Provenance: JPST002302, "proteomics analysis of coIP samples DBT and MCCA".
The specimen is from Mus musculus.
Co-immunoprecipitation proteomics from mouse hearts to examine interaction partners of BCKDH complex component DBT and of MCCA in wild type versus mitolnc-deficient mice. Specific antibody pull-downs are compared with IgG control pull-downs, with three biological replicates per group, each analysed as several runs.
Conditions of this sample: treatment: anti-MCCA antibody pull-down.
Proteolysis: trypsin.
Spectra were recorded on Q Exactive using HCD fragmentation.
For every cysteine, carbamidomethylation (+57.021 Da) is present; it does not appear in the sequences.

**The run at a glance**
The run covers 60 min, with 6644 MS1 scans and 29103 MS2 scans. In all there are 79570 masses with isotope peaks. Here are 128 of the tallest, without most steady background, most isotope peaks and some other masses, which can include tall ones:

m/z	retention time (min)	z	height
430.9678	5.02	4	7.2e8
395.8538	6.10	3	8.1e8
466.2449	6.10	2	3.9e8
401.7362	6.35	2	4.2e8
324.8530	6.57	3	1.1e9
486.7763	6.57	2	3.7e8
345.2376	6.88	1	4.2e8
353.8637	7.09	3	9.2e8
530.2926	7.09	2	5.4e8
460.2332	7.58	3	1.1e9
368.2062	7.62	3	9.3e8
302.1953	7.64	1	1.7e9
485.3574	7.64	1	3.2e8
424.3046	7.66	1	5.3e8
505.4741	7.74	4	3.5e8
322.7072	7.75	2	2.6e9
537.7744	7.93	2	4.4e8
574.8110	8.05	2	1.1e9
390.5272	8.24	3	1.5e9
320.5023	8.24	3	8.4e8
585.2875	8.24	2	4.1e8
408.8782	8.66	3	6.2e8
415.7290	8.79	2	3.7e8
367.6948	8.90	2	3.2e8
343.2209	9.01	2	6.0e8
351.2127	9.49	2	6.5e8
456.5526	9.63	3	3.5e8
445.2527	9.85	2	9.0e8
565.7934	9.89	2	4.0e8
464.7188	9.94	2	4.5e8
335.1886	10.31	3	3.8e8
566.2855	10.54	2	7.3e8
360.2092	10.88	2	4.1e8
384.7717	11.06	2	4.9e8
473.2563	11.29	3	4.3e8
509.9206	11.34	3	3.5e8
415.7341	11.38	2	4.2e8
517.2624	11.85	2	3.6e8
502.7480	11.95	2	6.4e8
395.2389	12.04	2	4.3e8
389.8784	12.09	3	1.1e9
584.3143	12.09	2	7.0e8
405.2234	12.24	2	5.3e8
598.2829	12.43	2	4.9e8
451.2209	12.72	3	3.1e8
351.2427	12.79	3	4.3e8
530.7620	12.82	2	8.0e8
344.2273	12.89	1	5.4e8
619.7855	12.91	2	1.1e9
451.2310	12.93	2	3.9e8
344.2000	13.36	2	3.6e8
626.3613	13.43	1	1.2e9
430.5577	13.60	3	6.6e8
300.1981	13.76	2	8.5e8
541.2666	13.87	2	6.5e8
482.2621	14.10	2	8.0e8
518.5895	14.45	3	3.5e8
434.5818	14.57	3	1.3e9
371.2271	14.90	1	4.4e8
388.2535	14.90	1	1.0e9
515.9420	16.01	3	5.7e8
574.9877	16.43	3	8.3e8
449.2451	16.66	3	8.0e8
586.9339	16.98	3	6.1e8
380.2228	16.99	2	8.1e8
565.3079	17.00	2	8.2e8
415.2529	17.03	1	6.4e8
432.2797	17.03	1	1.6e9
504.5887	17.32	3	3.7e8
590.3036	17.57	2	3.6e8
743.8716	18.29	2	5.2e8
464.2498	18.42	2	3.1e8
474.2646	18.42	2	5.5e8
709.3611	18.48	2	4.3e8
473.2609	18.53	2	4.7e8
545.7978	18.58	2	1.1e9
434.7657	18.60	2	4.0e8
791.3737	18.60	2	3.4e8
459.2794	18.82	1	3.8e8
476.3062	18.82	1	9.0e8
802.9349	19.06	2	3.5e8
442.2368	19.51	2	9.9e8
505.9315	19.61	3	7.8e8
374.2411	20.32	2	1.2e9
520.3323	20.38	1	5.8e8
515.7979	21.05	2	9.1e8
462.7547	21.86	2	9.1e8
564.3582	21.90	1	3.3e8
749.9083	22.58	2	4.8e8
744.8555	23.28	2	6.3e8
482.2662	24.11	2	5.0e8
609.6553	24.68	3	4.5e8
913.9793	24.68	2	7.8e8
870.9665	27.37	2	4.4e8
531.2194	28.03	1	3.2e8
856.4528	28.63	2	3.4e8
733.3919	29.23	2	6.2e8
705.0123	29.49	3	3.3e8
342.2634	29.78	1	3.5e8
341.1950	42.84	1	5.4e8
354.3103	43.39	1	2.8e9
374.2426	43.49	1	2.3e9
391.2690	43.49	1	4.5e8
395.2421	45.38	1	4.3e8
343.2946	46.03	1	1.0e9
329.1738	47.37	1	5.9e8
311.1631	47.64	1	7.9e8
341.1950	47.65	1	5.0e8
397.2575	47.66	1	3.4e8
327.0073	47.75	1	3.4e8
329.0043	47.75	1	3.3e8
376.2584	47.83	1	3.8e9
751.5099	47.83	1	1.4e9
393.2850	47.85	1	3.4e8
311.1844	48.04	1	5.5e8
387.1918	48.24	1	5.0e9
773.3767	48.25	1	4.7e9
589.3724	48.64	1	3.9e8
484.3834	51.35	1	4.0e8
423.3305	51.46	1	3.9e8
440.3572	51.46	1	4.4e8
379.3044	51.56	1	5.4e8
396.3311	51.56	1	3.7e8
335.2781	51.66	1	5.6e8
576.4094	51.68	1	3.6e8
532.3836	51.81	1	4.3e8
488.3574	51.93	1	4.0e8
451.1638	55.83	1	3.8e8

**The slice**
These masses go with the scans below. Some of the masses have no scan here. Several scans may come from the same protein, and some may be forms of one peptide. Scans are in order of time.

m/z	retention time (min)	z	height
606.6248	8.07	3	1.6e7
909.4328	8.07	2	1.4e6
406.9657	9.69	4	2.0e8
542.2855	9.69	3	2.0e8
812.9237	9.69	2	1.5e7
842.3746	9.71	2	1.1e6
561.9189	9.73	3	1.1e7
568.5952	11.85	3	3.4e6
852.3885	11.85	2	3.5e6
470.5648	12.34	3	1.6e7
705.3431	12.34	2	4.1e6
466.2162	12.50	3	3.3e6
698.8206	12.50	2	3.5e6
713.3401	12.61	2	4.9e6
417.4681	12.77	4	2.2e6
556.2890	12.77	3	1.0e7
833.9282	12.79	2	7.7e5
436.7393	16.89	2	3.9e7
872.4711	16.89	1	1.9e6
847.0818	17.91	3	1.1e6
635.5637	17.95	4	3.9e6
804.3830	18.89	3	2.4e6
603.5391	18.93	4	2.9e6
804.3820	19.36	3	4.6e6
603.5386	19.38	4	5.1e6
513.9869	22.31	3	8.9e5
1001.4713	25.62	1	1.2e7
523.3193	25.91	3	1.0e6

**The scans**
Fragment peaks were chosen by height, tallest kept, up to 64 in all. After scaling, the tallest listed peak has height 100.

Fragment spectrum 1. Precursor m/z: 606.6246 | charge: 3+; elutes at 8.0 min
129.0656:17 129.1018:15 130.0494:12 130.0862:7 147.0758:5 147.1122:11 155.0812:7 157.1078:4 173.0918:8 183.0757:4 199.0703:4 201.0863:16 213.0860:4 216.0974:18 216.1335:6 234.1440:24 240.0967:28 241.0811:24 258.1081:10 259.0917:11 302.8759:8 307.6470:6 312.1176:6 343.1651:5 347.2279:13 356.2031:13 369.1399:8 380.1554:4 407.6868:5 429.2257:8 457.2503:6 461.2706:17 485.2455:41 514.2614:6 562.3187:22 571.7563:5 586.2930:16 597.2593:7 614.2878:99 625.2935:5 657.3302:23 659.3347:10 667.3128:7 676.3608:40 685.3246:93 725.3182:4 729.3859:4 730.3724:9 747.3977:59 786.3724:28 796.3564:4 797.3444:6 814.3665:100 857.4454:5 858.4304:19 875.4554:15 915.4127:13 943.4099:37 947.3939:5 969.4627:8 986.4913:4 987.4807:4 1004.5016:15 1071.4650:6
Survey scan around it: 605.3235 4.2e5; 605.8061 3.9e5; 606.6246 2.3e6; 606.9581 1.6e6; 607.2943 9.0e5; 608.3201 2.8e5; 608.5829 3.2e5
Fragment matches:
129.1018	y1-H2O
130.0862	y1-NH3
147.1122	y1
173.0918	internal-AE-CO
183.0757	internal-AE-H2O
201.0863	internal-AE
216.0974	internal-NT
216.1335	y2-H2O
234.1440	y2
240.0967	internal-EQ-H2O
241.0811	internal-EE-H2O
258.1081	internal-EQ
259.0917	internal-EE
307.6470	b5^2
343.1651	b6^2
347.2279	y3
356.2031	b3
407.6868	b7^2
429.2257	y8-H2O^2
457.2503	a4
461.2706	y4
485.2455	b4
562.3187	y5
571.7563	b10^2
586.2930	a5
597.2593	b5-NH3
614.2878	b5
657.3302	a6
659.3347	y6-NH3
667.3128	y12^2
676.3608	y6
685.3246	b6
729.3859	y7-H2O
730.3724	y7-NH3
747.3977	y7
786.3724	a7
796.3564	b7-H2O
797.3444	b7-NH3
814.3665	b7
857.4454	y8-H2O
858.4304	y8-NH3
875.4554	y8
915.4127	a8
943.4099	b8
986.4913	y9-H2O
987.4807	y9-NH3
1004.5016	y9
1071.4650	b9
Top hit: RQAEEAEEQANTNLSK
Estimated confidence: 99%
Other contenders: n/a
Protein: Myosin-6 (Myh6, Q02566) (or a close relative)

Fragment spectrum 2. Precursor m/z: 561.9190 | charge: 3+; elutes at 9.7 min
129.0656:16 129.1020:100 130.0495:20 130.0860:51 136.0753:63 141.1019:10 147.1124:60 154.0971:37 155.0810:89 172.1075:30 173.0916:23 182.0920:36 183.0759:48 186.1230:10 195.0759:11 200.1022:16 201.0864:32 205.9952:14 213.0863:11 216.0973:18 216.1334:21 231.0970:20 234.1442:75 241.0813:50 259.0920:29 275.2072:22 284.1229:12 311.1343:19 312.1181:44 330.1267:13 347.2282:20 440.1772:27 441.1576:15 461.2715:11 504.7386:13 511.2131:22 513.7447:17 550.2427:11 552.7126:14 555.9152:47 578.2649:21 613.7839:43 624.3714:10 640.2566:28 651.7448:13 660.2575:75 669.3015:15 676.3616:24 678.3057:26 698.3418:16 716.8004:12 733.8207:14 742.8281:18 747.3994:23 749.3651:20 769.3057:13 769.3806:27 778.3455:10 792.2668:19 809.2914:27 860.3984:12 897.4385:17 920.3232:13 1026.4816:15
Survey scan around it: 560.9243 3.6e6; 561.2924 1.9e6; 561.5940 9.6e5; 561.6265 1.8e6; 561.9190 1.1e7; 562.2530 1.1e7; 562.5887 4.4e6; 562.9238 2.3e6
Against scan 1, the neutral mass is about 134.12 Da lighter. Shared peaks include that scan's y1, y2, y3, y4, y6 and y7. Moved by the same mass: that scan's b8 to 809.2914 (b7 here).
Fragment matches:
129.1020	y1-H2O
130.0860	y1-NH3
147.1124	y1
172.1075	a2
173.0916	internal-AE-CO
182.0920	b2-H2O
183.0759	b2-NH3
200.1022	b2
201.0864	internal-AE
216.0973	internal-NT
216.1334	y2-H2O
231.0970	internal-EE-CO
234.1442	y2
241.0813	internal-EE-H2O
259.0920	internal-EE
311.1343	b3-H2O
312.1181	b3-NH3
330.1267	internal-AEE
347.2282	y3
440.1772	b4-H2O
441.1576	b4-NH3
461.2715	y4
504.7386	y9-H2O^2
511.2131	b5-H2O
513.7447	y9^2
555.9152	prec-H2O^3
578.2649	y10^2
613.7839	y11^2
640.2566	b6-H2O
669.3015	y12-H2O^2
676.3616	y6
678.3057	y12^2
733.8207	y13-H2O^2
742.8281	y13^2
747.3994	y7
778.3455	y14^2
792.2668	b7-NH3
809.2914	b7
920.3232	b8-NH3
1026.4816	y9
Top hit: QAEEAEEQANTNLSK and a sodium ion in place of a proton (+21.982 Da), position not fixed by the fragments
Estimated confidence: 90%
Other contenders: n/a
Protein: Myosin-6 (Myh6, Q02566) (or a close relative)

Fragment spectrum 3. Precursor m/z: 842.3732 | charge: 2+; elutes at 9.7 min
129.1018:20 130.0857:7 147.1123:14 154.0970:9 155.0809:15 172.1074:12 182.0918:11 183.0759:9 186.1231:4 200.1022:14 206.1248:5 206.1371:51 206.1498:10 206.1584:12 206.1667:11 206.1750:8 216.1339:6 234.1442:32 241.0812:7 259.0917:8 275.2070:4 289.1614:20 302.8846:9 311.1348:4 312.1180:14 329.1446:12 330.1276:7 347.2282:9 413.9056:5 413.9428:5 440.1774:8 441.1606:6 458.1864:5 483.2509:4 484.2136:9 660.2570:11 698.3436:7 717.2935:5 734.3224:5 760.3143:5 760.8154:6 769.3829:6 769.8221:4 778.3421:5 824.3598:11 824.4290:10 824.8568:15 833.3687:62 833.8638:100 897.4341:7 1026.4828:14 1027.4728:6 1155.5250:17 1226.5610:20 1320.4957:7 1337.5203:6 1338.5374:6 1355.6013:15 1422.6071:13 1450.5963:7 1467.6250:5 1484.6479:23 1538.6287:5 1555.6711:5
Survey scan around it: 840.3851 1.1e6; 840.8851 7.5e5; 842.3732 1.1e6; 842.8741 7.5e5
Fragment matches: none made
Top hit: unassigned

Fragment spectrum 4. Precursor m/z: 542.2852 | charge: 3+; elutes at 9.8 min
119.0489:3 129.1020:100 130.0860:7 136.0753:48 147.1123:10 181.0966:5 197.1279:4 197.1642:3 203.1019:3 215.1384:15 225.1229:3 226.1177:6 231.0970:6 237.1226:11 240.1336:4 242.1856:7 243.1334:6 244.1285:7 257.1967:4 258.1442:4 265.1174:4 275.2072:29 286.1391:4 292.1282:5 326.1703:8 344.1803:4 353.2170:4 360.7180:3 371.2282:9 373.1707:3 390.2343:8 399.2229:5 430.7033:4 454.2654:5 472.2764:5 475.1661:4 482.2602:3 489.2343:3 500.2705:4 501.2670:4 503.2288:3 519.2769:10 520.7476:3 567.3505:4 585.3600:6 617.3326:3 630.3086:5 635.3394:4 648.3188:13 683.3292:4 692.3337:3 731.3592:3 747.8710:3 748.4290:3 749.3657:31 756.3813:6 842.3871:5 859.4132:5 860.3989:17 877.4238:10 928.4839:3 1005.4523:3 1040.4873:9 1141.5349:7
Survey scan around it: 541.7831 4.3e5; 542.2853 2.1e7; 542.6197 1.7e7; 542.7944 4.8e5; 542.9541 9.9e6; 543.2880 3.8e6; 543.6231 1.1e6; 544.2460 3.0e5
Fragment matches:
129.1020	y1-H2O
130.0860	y1-NH3
136.0753	imm(Y)
147.1123	y1
197.1279	internal-LT-H2O
203.1019	internal-TE-CO
215.1384	internal-LT
225.1229	internal-EL-H2O
231.0970	internal-TE
237.1226	internal-TY-CO
240.1336	internal-KE-H2O
242.1856	b2
243.1334	internal-EL
244.1285	internal-DK
257.1967	y2-H2O
258.1442	internal-KE
265.1174	internal-TY
275.2072	y2
292.1282	internal-YQ
326.1703	internal-ELT-H2O
344.1803	internal-ELT
353.2170	b3-H2O
371.2282	b3
373.1707	internal-EDK
390.2343	y3
430.7033	y7-NH3^2
472.2764	internal-KELT
475.1661	internal-TEED
501.2670	y4-H2O
519.2769	y4
520.7476	y8^2
567.3505	b5-H2O
585.3600	b5
630.3086	y5-H2O
648.3188	y5
683.3292	y11-H2O^2
692.3337	y11^2
731.3592	y6-H2O
747.8710	y12-NH3^2
748.4290	b6
749.3657	y6
756.3813	y12^2
859.4132	y7-H2O
860.3989	y7-NH3
877.4238	y7
1040.4873	y8
1141.5349	y9
Top hit: IKELTYQTEEDKK
Estimated confidence: 99%
Other contenders: n/a
Protein: Myosin-6 (Myh6, Q02566)

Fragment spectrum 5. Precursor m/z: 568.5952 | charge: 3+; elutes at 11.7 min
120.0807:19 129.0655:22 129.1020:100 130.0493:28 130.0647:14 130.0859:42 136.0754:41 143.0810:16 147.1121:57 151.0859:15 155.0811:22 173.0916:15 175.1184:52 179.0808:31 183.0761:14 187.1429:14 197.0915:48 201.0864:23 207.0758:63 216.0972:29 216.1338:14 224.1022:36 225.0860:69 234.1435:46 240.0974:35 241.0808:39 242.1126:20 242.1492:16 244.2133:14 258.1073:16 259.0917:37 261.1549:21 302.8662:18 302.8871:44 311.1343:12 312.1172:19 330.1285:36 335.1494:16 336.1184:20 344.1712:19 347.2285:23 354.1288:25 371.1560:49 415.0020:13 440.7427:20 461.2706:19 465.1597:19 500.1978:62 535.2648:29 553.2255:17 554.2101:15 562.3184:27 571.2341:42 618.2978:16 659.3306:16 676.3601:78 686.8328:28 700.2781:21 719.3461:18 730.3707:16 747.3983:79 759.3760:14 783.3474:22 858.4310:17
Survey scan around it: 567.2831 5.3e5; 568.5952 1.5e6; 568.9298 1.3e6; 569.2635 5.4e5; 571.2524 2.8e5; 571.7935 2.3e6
Compared with scan 2, this peptide measures about 20.03 Da heavier. The peaks in common include that scan's y1, y2, y3, y4, y6 and y7.
Fragment matches:
129.1020	y1-H2O
130.0859	y1-NH3
143.0810	a1
147.1121	y1
173.0916	internal-AE-CO
183.0761	internal-AE-H2O
201.0864	internal-AE
216.0972	internal-NT
216.1338	y2-H2O
224.1022	b2-H2O
225.0860	b2-NH3
234.1435	y2
240.0974	internal-EQ-H2O
241.0808	internal-EE-H2O
242.1126	b2
258.1073	internal-EQ
259.0917	internal-EE
312.1172	internal-AEE-H2O
330.1285	internal-AEE
347.2285	y3
354.1288	b3-NH3
371.1560	b3
461.2706	y4
500.1978	b4
553.2255	b5-H2O
554.2101	b5-NH3
562.3184	y5
571.2341	b5
659.3306	y6-NH3
676.3601	y6
700.2781	b6
730.3707	y7-NH3
747.3983	y7
858.4310	y8-NH3
Top hit: [Acetyl]-QAEEAEEQANTNLSK
Estimated confidence: 85%
Other contenders: another sequence or form, 15%
Protein: Myosin-6 (Myh6, Q02566) (or a close relative)

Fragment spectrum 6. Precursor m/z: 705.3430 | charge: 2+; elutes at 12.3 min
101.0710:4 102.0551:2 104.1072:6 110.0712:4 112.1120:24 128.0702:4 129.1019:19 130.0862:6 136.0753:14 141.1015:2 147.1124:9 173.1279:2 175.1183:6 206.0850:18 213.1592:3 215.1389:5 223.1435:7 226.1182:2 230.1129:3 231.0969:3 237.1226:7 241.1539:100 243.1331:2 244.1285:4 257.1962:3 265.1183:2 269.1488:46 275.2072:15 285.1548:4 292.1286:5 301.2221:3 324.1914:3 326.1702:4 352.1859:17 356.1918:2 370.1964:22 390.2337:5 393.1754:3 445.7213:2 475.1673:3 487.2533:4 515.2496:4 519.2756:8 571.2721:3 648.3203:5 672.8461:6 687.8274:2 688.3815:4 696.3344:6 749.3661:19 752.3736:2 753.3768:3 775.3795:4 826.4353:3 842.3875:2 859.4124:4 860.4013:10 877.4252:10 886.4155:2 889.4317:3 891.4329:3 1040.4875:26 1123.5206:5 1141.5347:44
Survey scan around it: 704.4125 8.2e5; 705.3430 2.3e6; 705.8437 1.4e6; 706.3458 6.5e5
Against scan 4, this peptide measures about 215.16 Da lighter. The peaks in common include scan 4's y2, y3, y4, y5, y6, y7, y8 and y9. Moved by the same mass: that scan's b5 to 370.1964 (b3 here).
Fragment matches:
101.0710	imm(Q)
102.0551	imm(E)
128.0702	a1
129.1019	y1-H2O
130.0862	y1-NH3
136.0753	imm(Y)
147.1124	y1
215.1389	internal-LT
230.1129	internal-QT
231.0969	internal-TE
237.1226	internal-TY-CO
241.1539	a2
244.1285	internal-DK
257.1962	y2-H2O
265.1183	internal-TY
269.1488	b2
275.2072	y2
292.1286	internal-YQ
352.1859	b3-H2O
370.1964	b3
390.2337	y3
393.1754	internal-TYQ
475.1673	internal-TEED
515.2496	b4-H2O
519.2756	y4
571.2721	y9^2
648.3203	y5
696.3344	prec-H2O^2
749.3661	y6
859.4124	y7-H2O
860.4013	y7-NH3
877.4252	y7
1040.4875	y8
1123.5206	y9-H2O
1141.5347	y9
Top hit: [Delta:H(2)C(2)]-ELTYQTEEDKK
Estimated confidence: 85%
Other contenders: another sequence or form, 15%
Protein: Myosin-6 (Myh6, Q02566)

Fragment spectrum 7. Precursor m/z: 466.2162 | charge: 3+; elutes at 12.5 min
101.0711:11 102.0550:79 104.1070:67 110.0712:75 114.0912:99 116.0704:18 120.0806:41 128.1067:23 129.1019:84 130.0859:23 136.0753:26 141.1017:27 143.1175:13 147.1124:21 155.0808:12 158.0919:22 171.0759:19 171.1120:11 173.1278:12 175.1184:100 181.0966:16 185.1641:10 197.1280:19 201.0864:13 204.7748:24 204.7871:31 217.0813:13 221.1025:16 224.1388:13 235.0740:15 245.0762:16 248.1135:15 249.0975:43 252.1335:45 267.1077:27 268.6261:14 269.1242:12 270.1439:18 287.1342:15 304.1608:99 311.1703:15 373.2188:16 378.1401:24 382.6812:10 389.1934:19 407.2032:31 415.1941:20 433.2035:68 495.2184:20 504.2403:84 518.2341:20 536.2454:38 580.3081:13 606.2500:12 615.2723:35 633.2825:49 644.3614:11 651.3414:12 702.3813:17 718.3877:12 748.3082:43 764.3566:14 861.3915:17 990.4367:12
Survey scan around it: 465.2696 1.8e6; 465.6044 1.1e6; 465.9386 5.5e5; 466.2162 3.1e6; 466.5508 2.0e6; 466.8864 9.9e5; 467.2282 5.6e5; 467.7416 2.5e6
Fragment matches:
101.0711	imm(Q)
102.0550	imm(E)
110.0712	imm(H)
114.0912	a1
158.0919	y1-NH3
175.1184	y1
201.0864	internal-EA
217.0813	internal-DE-CO
245.0762	internal-DE
249.0975	internal-HE-H2O
252.1335	b2-H2O
267.1077	internal-HE
268.6261	b4^2
270.1439	b2
287.1342	y2-NH3
304.1608	y2
382.6812	b6^2
389.1934	b3-H2O
407.2032	b3
415.1941	y3-H2O
433.2035	y3
495.2184	internal-HELD
504.2403	y4
518.2341	b4-H2O
536.2454	b4
615.2723	y5-H2O
633.2825	y5
748.3082	y6
764.3566	b6
861.3915	y7
990.4367	y8
Top hit: [Acetyl]-VQHELDEAEER
Estimated confidence: 90%
Other contenders: n/a
Protein: Myosin-6 (Myh6, Q02566) (or a close relative)

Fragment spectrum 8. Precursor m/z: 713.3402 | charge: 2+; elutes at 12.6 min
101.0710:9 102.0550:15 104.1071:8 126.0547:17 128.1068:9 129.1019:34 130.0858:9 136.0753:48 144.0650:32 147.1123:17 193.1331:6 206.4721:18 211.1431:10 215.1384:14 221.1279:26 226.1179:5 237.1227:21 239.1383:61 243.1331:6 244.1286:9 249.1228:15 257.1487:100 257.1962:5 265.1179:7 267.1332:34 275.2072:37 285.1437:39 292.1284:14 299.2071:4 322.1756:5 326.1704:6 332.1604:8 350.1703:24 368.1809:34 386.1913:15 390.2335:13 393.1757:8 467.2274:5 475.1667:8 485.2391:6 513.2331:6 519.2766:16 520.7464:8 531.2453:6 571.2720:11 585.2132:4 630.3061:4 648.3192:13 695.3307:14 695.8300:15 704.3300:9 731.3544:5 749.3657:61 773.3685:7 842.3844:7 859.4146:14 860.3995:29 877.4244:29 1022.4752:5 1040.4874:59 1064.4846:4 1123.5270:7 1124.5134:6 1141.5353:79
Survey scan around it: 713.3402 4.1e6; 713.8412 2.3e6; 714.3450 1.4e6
Relative to scan 6, this peptide measures about 15.99 Da heavier. Shared peaks include scan 6's y3, y4, y5, y6, y7, y8, y9 and y9^2. Moved by the same mass: that scan's b2 to 285.1437, b3 to 386.1913.
Fragment matches:
101.0710	imm(Q)
102.0550	imm(E)
129.1019	y1-H2O
130.0858	y1-NH3
136.0753	imm(Y)
144.0650	a1
147.1123	y1
215.1384	internal-LT
237.1227	internal-TY-CO
244.1286	internal-DK
257.1487	a2
257.1962	y2-H2O
265.1179	internal-TY
267.1332	b2-H2O
275.2072	y2
285.1437	b2
292.1284	internal-YQ
368.1809	b3-H2O
386.1913	b3
390.2335	y3
393.1757	internal-TYQ
475.1667	internal-TEED
519.2766	y4
520.7464	y8^2
531.2453	b4-H2O
571.2720	y9^2
630.3061	y5-H2O
648.3192	y5
704.3300	prec-H2O^2
731.3544	y6-H2O
749.3657	y6
859.4146	y7-H2O
860.3995	y7-NH3
877.4244	y7
1022.4752	y8-H2O
1040.4874	y8
1123.5270	y9-H2O
1124.5134	y9-NH3
1141.5353	y9
Top hit: [Acetyl]-ELTYQTEEDKK
Estimated confidence: 85%
Other contenders: another sequence or form, 15%
Protein: Myosin-6 (Myh6, Q02566)

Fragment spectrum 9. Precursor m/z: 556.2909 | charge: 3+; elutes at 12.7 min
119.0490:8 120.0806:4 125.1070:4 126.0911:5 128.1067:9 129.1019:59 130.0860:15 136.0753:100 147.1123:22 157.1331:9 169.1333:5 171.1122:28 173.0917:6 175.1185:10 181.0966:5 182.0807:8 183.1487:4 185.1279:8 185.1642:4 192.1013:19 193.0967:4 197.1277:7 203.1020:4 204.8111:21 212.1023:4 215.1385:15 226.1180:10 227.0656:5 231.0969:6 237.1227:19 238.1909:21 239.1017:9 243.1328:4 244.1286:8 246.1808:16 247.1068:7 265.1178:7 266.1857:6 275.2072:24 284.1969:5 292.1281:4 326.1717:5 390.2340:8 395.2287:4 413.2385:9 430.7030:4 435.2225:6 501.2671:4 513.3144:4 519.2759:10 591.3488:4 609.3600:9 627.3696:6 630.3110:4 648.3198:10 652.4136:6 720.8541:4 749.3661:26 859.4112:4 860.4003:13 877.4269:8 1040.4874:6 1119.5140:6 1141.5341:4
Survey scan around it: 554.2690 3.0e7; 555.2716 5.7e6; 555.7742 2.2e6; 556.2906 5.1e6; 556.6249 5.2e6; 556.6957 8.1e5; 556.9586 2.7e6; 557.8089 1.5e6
Against scan 4, this peptide measures about 42.02 Da heavier. Recurring here: scan 4's y2, y3, y4, y5, y6, y7, y8 and y9. Moved by the same mass: that scan's b2 to 284.1969, b3 to 413.2385, b5 to 627.3696.
Fragment matches:
128.1067	a1
129.1019	y1-H2O
130.0860	y1-NH3
136.0753	imm(Y)
147.1123	y1
197.1277	internal-LT-H2O
203.1020	internal-TE-CO
215.1385	internal-LT
231.0969	internal-TE
237.1227	internal-TY-CO
243.1328	internal-EL
244.1286	internal-DK
247.1068	internal-TY-H2O
265.1178	internal-TY
266.1857	b2-H2O
275.2072	y2
284.1969	b2
292.1281	internal-YQ
390.2340	y3
395.2287	b3-H2O
413.2385	b3
430.7030	y7-NH3^2
501.2671	y4-H2O
519.2759	y4
609.3600	b5-H2O
627.3696	b5
630.3110	y5-H2O
648.3198	y5
749.3661	y6
859.4112	y7-H2O
860.4003	y7-NH3
877.4269	y7
1040.4874	y8
1141.5341	y9
Top hit: [Acetyl]-IKELTYQTEEDKK
Estimated confidence: 90%
Other contenders: n/a
Protein: Myosin-6 (Myh6, Q02566)

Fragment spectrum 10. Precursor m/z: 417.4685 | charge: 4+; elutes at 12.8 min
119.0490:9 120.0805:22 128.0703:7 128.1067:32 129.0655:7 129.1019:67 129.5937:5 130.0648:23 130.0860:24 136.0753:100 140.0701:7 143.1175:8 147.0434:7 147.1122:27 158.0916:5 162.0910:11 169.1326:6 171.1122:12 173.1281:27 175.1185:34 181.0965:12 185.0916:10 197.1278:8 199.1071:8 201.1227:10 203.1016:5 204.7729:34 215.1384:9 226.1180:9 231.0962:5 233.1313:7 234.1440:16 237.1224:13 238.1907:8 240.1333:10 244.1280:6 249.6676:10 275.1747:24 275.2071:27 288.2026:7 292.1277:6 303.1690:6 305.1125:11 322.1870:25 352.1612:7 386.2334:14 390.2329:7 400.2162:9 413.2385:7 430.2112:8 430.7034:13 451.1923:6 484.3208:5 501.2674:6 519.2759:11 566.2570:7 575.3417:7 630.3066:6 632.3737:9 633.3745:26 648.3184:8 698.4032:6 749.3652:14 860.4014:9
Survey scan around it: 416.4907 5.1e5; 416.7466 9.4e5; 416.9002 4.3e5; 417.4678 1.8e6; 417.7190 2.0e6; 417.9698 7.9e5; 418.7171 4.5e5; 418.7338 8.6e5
The same neutral mass as scan 9, at another charge and at about the same time. Recurring here: scan 9's b3, y1, y2, y3, y4, y5 and y6.
Fragment matches:
128.1067	a1
129.1019	y1-H2O
129.5937	y2-NH3^2
130.0860	y1-NH3
136.0753	imm(Y)
147.1122	y1
275.2071	y2
390.2329	y3
413.2385	b3
430.2112	y7-H2O^2
430.7034	y7-NH3^2
501.2674	y4-H2O
519.2759	y4
630.3066	y5-H2O
648.3184	y5
749.3652	y6
860.4014	y7-NH3
Top hit: [Acetyl]-IKELTYQTEEDKK
Estimated confidence: 85%
Other contenders: another sequence or form, 15%
Protein: Myosin-6 (Myh6, Q02566)

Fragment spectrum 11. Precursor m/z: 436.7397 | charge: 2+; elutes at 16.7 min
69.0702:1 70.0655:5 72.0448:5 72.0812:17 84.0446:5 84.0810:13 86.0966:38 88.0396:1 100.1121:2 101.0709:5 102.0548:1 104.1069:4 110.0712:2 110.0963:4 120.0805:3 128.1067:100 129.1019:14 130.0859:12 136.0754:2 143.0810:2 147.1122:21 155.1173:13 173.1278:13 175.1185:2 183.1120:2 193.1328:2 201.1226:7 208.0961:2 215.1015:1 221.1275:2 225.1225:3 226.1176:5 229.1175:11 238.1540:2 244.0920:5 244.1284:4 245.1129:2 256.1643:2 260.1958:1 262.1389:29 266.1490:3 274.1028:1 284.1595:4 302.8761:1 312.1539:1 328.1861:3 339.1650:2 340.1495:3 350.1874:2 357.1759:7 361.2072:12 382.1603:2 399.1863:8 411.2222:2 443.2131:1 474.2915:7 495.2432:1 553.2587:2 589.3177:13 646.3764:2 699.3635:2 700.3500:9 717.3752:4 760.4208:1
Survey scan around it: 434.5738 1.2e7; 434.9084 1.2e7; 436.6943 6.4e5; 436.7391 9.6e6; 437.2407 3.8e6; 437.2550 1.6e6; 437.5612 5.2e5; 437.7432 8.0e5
Fragment matches:
72.0812	imm(V)
84.0446	imm(Q-NH3)
84.0810	imm(K-NH3)
86.0966	imm(L/I)
88.0396	imm(D)
101.0709	imm(Q)
128.1067	a1
129.1019	y1-H2O
130.0859	y1-NH3
147.1122	y1
201.1226	internal-DL-CO
215.1015	internal-VD
229.1175	internal-DL
244.0920	internal-QD
244.1284	y2-H2O
245.1129	y2-NH3
256.1643	a2
262.1389	y2
266.1490	b2-H2O
284.1595	b2
328.1861	internal-DLV
350.1874	y6-H2O^2
357.1759	internal-QDL
361.2072	y3
382.1603	b3-NH3
399.1863	b3
443.2131	internal-DLVD
474.2915	y4
495.2432	b4-NH3
589.3177	y5
699.3635	y6-H2O
700.3500	y6-NH3
717.3752	y6
Top hit: [Acetyl]-LQDLVDK
Estimated confidence: 90%
Other contenders: n/a
Protein: Myosin-6 (Myh6, Q02566) (or a close relative)

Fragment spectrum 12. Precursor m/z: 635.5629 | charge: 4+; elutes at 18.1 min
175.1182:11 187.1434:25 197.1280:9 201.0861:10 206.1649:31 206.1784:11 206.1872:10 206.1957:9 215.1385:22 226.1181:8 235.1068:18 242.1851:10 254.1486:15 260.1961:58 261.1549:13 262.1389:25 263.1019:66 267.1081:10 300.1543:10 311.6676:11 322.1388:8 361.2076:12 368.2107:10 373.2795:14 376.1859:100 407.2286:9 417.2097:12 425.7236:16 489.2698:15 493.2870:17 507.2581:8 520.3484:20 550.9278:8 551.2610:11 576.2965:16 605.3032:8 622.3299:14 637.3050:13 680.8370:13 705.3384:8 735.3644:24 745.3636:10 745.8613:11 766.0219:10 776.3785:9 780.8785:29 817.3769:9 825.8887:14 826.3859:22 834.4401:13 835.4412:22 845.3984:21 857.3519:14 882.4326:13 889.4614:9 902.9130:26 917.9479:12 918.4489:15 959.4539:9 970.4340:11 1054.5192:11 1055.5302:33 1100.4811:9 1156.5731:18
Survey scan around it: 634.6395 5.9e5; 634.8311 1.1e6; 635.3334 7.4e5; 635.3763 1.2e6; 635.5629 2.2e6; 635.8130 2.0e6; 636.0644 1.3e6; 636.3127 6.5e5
Fragment matches:
262.1389	y2
300.1543	internal-ADI
311.6676	b5^2
361.2076	y3
368.2107	b6^2
417.2097	b7-NH3^2
425.7236	b7^2
489.2698	y4
493.2870	b4
550.9278	b14^3
551.2610	b14^3 isotope
576.2965	y5
605.3032	b5-NH3
622.3299	b5
680.8370	y12^2
705.3384	y6
745.3636	y13^2
745.8613	y13^2 isotope
776.3785	y7
780.8785	y14^2
817.3769	b14-NH3^2
825.8887	b14^2
826.3859	b14^2 isotope
845.3984	y15^2
882.4326	b15^2
889.4614	y8
902.9130	y16^2
917.9479	b16^2
918.4489	b16^2 isotope
959.4539	y17^2
Top hit: KVQHELDEAEERADIAESQVN[Deamidated]K
Estimated confidence: 90%
Other contenders: KVQHELDEAEERADIAESQ[Deamidated]VNK, 5%
The site of the modification is ambiguous.
Protein: Myosin-6 (Myh6, Q02566) (or a close relative)

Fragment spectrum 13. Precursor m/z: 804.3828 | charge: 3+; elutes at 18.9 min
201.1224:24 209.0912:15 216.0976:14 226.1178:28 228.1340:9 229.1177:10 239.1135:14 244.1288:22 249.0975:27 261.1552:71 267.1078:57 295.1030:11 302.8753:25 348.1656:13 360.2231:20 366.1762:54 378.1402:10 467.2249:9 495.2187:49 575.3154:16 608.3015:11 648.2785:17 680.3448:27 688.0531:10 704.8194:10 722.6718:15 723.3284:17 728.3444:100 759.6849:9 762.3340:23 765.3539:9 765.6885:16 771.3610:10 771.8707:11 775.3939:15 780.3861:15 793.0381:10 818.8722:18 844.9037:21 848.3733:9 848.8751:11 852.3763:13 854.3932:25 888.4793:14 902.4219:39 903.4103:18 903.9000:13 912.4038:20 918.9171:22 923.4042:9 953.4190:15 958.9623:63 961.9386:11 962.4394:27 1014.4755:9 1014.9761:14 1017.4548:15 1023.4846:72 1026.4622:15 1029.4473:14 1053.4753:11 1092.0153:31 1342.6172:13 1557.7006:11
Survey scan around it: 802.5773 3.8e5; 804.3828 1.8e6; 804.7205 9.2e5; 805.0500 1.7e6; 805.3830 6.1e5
Fragment matches:
201.1224	a2
216.0976	internal-SQ
228.1340	internal-QV
229.1177	b2
239.1135	internal-Q[Deamidated]H-CO
244.1288	y2-NH3
261.1552	y2
267.1078	internal-Q[Deamidated]H
348.1656	b3-H2O
360.2231	y3
366.1762	b3
467.2249	a4
495.2187	b4
575.3154	y5
608.3015	b5
680.3448	y12^2
704.8194	b12^2
723.3284	b6
728.3444	y19^3
762.3340	b13^2
771.3610	y20^3
771.8707	y14-NH3^2
775.3939	y7
780.3861	y14^2
818.8722	b14^2
844.9037	y15^2
852.3763	b7
854.3932	b15^2
888.4793	y8
902.4219	y16^2
918.9171	b16^2
923.4042	b8
953.4190	b17-H2O^2
958.9623	y17^2
962.4394	b17^2
1014.4755	y18-H2O^2
1014.9761	y18-NH3^2
1017.4548	b18-H2O^2
1023.4846	y18^2
1026.4622	b18^2
1092.0153	y19^2
Top hit: VQ[Deamidated]HELDEAEERADIAESQVNK
Estimated confidence: 98%
Other contenders: n/a
Protein: Myosin-6 (Myh6, Q02566) (or a close relative)

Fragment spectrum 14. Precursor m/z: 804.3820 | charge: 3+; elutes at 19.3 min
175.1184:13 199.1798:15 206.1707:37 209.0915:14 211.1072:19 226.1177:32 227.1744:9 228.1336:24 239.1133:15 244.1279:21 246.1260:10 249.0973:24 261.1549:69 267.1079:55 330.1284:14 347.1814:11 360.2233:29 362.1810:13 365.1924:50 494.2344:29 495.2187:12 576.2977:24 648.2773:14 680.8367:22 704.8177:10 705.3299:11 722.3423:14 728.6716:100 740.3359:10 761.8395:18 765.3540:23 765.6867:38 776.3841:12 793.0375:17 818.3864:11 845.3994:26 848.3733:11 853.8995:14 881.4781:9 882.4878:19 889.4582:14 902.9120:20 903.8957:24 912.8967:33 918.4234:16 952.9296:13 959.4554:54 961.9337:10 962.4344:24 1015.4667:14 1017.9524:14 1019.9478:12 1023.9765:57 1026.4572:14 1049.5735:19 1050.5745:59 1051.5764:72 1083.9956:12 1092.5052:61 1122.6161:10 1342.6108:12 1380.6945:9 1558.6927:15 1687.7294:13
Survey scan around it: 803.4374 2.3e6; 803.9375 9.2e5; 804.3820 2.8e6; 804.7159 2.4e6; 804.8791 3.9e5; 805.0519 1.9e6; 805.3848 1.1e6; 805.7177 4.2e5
Same precursor as scan 13 and at about the same time. A modification may sit on another residue here, which would move the fragments between the two sites. Shared peaks include scan 13's b18^2, y2 and y3.
Fragment matches:
211.1072	b2-NH3
228.1336	b2
239.1133	internal-HE-CO
244.1279	y2-NH3
249.0973	internal-HE-H2O
261.1549	y2
267.1079	internal-HE
330.1284	internal-EAE
347.1814	b3-H2O
360.2233	y3
365.1924	b3
494.2344	b4
495.2187	internal-HELD
576.2977	y5
680.8367	y12^2
722.3423	b6
728.6716	y19^3
761.8395	b13^2
776.3841	y7
818.3864	b14^2
845.3994	y15^2
853.8995	b15^2
889.4582	y8
902.9120	y16^2
918.4234	b16^2
952.9296	b17-H2O^2
959.4554	y17^2
961.9337	b17^2
1015.4667	y18-NH3^2
1017.9524	b18-NH3^2
1023.9765	y18^2
1026.4572	b18^2
1083.9956	y19-NH3^2
1092.5052	y19^2
Top hit: VQHELDEAEERADIAESQ[Deamidated]VNK
Estimated confidence: 98%
Other contenders: n/a
Protein: Myosin-6 (Myh6, Q02566) (or a close relative)

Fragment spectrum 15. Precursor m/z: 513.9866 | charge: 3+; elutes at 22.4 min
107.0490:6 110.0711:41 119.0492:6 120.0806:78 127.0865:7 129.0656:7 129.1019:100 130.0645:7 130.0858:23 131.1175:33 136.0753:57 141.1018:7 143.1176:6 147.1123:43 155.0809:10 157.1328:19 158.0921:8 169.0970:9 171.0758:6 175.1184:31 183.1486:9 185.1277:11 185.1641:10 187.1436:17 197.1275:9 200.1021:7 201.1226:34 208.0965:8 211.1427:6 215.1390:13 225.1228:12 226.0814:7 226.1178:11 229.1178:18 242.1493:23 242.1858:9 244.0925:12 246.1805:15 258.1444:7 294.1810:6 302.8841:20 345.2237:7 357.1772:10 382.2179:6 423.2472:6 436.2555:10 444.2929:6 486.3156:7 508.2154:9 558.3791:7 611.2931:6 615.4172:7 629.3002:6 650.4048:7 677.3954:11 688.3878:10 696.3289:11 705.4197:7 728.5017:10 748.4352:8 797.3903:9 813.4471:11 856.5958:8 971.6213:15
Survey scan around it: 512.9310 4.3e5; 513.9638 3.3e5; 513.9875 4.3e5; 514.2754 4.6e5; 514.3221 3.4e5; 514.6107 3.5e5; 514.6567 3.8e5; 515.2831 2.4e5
Fragment matches:
129.1019	y1-H2O
130.0858	y1-NH3
147.1123	y1
225.1228	b2-NH3
242.1493	b2
246.1805	y2
357.1772	b3
486.3156	y8^2
615.4172	y5
705.4197	y12-NH3^2
728.5017	y6
856.5958	y7
971.6213	y8
Top hit: LQDLVDKLQLKVK
Estimated confidence: 99%
Other contenders: n/a
Protein: Myosin-6 (Myh6, Q02566) (or a close relative)

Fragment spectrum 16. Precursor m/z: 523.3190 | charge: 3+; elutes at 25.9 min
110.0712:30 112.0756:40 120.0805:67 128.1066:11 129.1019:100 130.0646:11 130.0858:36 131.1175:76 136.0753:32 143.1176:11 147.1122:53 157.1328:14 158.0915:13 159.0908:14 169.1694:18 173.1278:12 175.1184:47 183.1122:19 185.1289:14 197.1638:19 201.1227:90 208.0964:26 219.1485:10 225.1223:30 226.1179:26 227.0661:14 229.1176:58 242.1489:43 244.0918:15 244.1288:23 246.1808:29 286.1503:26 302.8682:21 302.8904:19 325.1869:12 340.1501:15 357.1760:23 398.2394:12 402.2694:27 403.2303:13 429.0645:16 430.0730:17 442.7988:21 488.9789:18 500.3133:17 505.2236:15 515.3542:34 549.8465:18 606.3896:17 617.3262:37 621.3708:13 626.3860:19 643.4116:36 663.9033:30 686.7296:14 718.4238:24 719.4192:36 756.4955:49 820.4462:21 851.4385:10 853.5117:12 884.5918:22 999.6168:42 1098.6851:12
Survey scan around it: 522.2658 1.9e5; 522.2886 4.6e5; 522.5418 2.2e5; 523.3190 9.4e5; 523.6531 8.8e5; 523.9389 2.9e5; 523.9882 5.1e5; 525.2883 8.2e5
Against scan 15, the neutral mass is about 28.00 Da heavier. Recurring here: scan 15's b2, b3, y1 and y2. Shifted by that mass, divided by the ion's charge: scan 15's y5 to 643.4116, y6 to 756.4955, y7 to 884.5918, y8 to 999.6168, y8^2 to 500.3133.
Fragment matches:
129.1019	y1-H2O
130.0858	y1-NH3
147.1122	y1
225.1223	b2-NH3
242.1489	b2
246.1808	y2
340.1501	b3-NH3
357.1760	b3
398.2394	internal-QLK[Formyl]
402.2694	y3
442.7988	y7^2
500.3133	y8^2
515.3542	y4
549.8465	y9^2
606.3896	y10^2
626.3860	y5-NH3
643.4116	y5
663.9033	y11^2
719.4192	y12-NH3^2
756.4955	y6
884.5918	y7
999.6168	y8
1098.6851	y9
Top hit: LQDLVDKLQLK[Formyl]VK
Estimated confidence: 90%
Other contenders: n/a
Protein: Myosin-6 (Myh6, Q02566) (or a close relative)

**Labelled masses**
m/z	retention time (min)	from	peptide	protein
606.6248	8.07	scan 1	RQAEEAEEQANTNLSK	Myh6 (or a close relative)
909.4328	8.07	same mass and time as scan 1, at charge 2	RQAEEAEEQANTNLSK	Myh6 (or a close relative)
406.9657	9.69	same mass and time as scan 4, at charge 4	IKELTYQTEEDKK	Myh6
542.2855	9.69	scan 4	IKELTYQTEEDKK	Myh6
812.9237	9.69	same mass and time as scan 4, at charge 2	IKELTYQTEEDKK	Myh6
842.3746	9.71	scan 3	unassigned	-
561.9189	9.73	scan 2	QAEEAEEQANTNLSK + a sodium ion in place of a proton (+21.982 Da) (site open)	Myh6 (or a close relative)
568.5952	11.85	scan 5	[Acetyl]-QAEEAEEQANTNLSK	Myh6 (or a close relative)
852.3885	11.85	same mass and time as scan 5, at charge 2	[Acetyl]-QAEEAEEQANTNLSK	Myh6 (or a close relative)
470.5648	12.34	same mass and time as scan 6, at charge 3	[Delta:H(2)C(2)]-ELTYQTEEDKK	Myh6
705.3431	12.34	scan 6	[Delta:H(2)C(2)]-ELTYQTEEDKK	Myh6
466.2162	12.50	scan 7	[Acetyl]-VQHELDEAEER	Myh6 (or a close relative)
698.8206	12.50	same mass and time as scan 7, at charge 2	[Acetyl]-VQHELDEAEER	Myh6 (or a close relative)
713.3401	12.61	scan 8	[Acetyl]-ELTYQTEEDKK	Myh6
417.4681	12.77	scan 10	[Acetyl]-IKELTYQTEEDKK	Myh6
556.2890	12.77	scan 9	[Acetyl]-IKELTYQTEEDKK	Myh6
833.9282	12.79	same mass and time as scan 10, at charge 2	[Acetyl]-IKELTYQTEEDKK	Myh6
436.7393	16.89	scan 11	[Acetyl]-LQDLVDK	Myh6 (or a close relative)
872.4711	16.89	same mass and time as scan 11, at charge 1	[Acetyl]-LQDLVDK	Myh6 (or a close relative)
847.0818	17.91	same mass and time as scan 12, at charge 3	KVQHELDEAEERADIAESQVN[Deamidated]K (site uncertain)	Myh6 (or a close relative)
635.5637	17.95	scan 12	KVQHELDEAEERADIAESQVN[Deamidated]K (site uncertain)	Myh6 (or a close relative)
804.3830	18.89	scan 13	VQ[Deamidated]HELDEAEERADIAESQVNK	Myh6 (or a close relative)
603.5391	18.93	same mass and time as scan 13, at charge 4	VQ[Deamidated]HELDEAEERADIAESQVNK	Myh6 (or a close relative)
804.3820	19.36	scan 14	VQHELDEAEERADIAESQ[Deamidated]VNK	Myh6 (or a close relative)
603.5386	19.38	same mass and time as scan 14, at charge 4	VQHELDEAEERADIAESQ[Deamidated]VNK	Myh6 (or a close relative)
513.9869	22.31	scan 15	LQDLVDKLQLKVK	Myh6 (or a close relative)
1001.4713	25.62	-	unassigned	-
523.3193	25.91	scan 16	LQDLVDKLQLK[Formyl]VK	Myh6 (or a close relative)

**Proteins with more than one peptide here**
- Scans 1, 2, 4, 5, 6, 7, 8, 9, 10, 11, 12, 13, 14, 15 and 16: 9 peptides of Myosin-6 (Myh6, Q02566). These scans cover residues 1849-1861, 1866-1878, 1882-1897 and 1900-1921 of its 1938 residues. 7 of the peptides could also come from a close relative.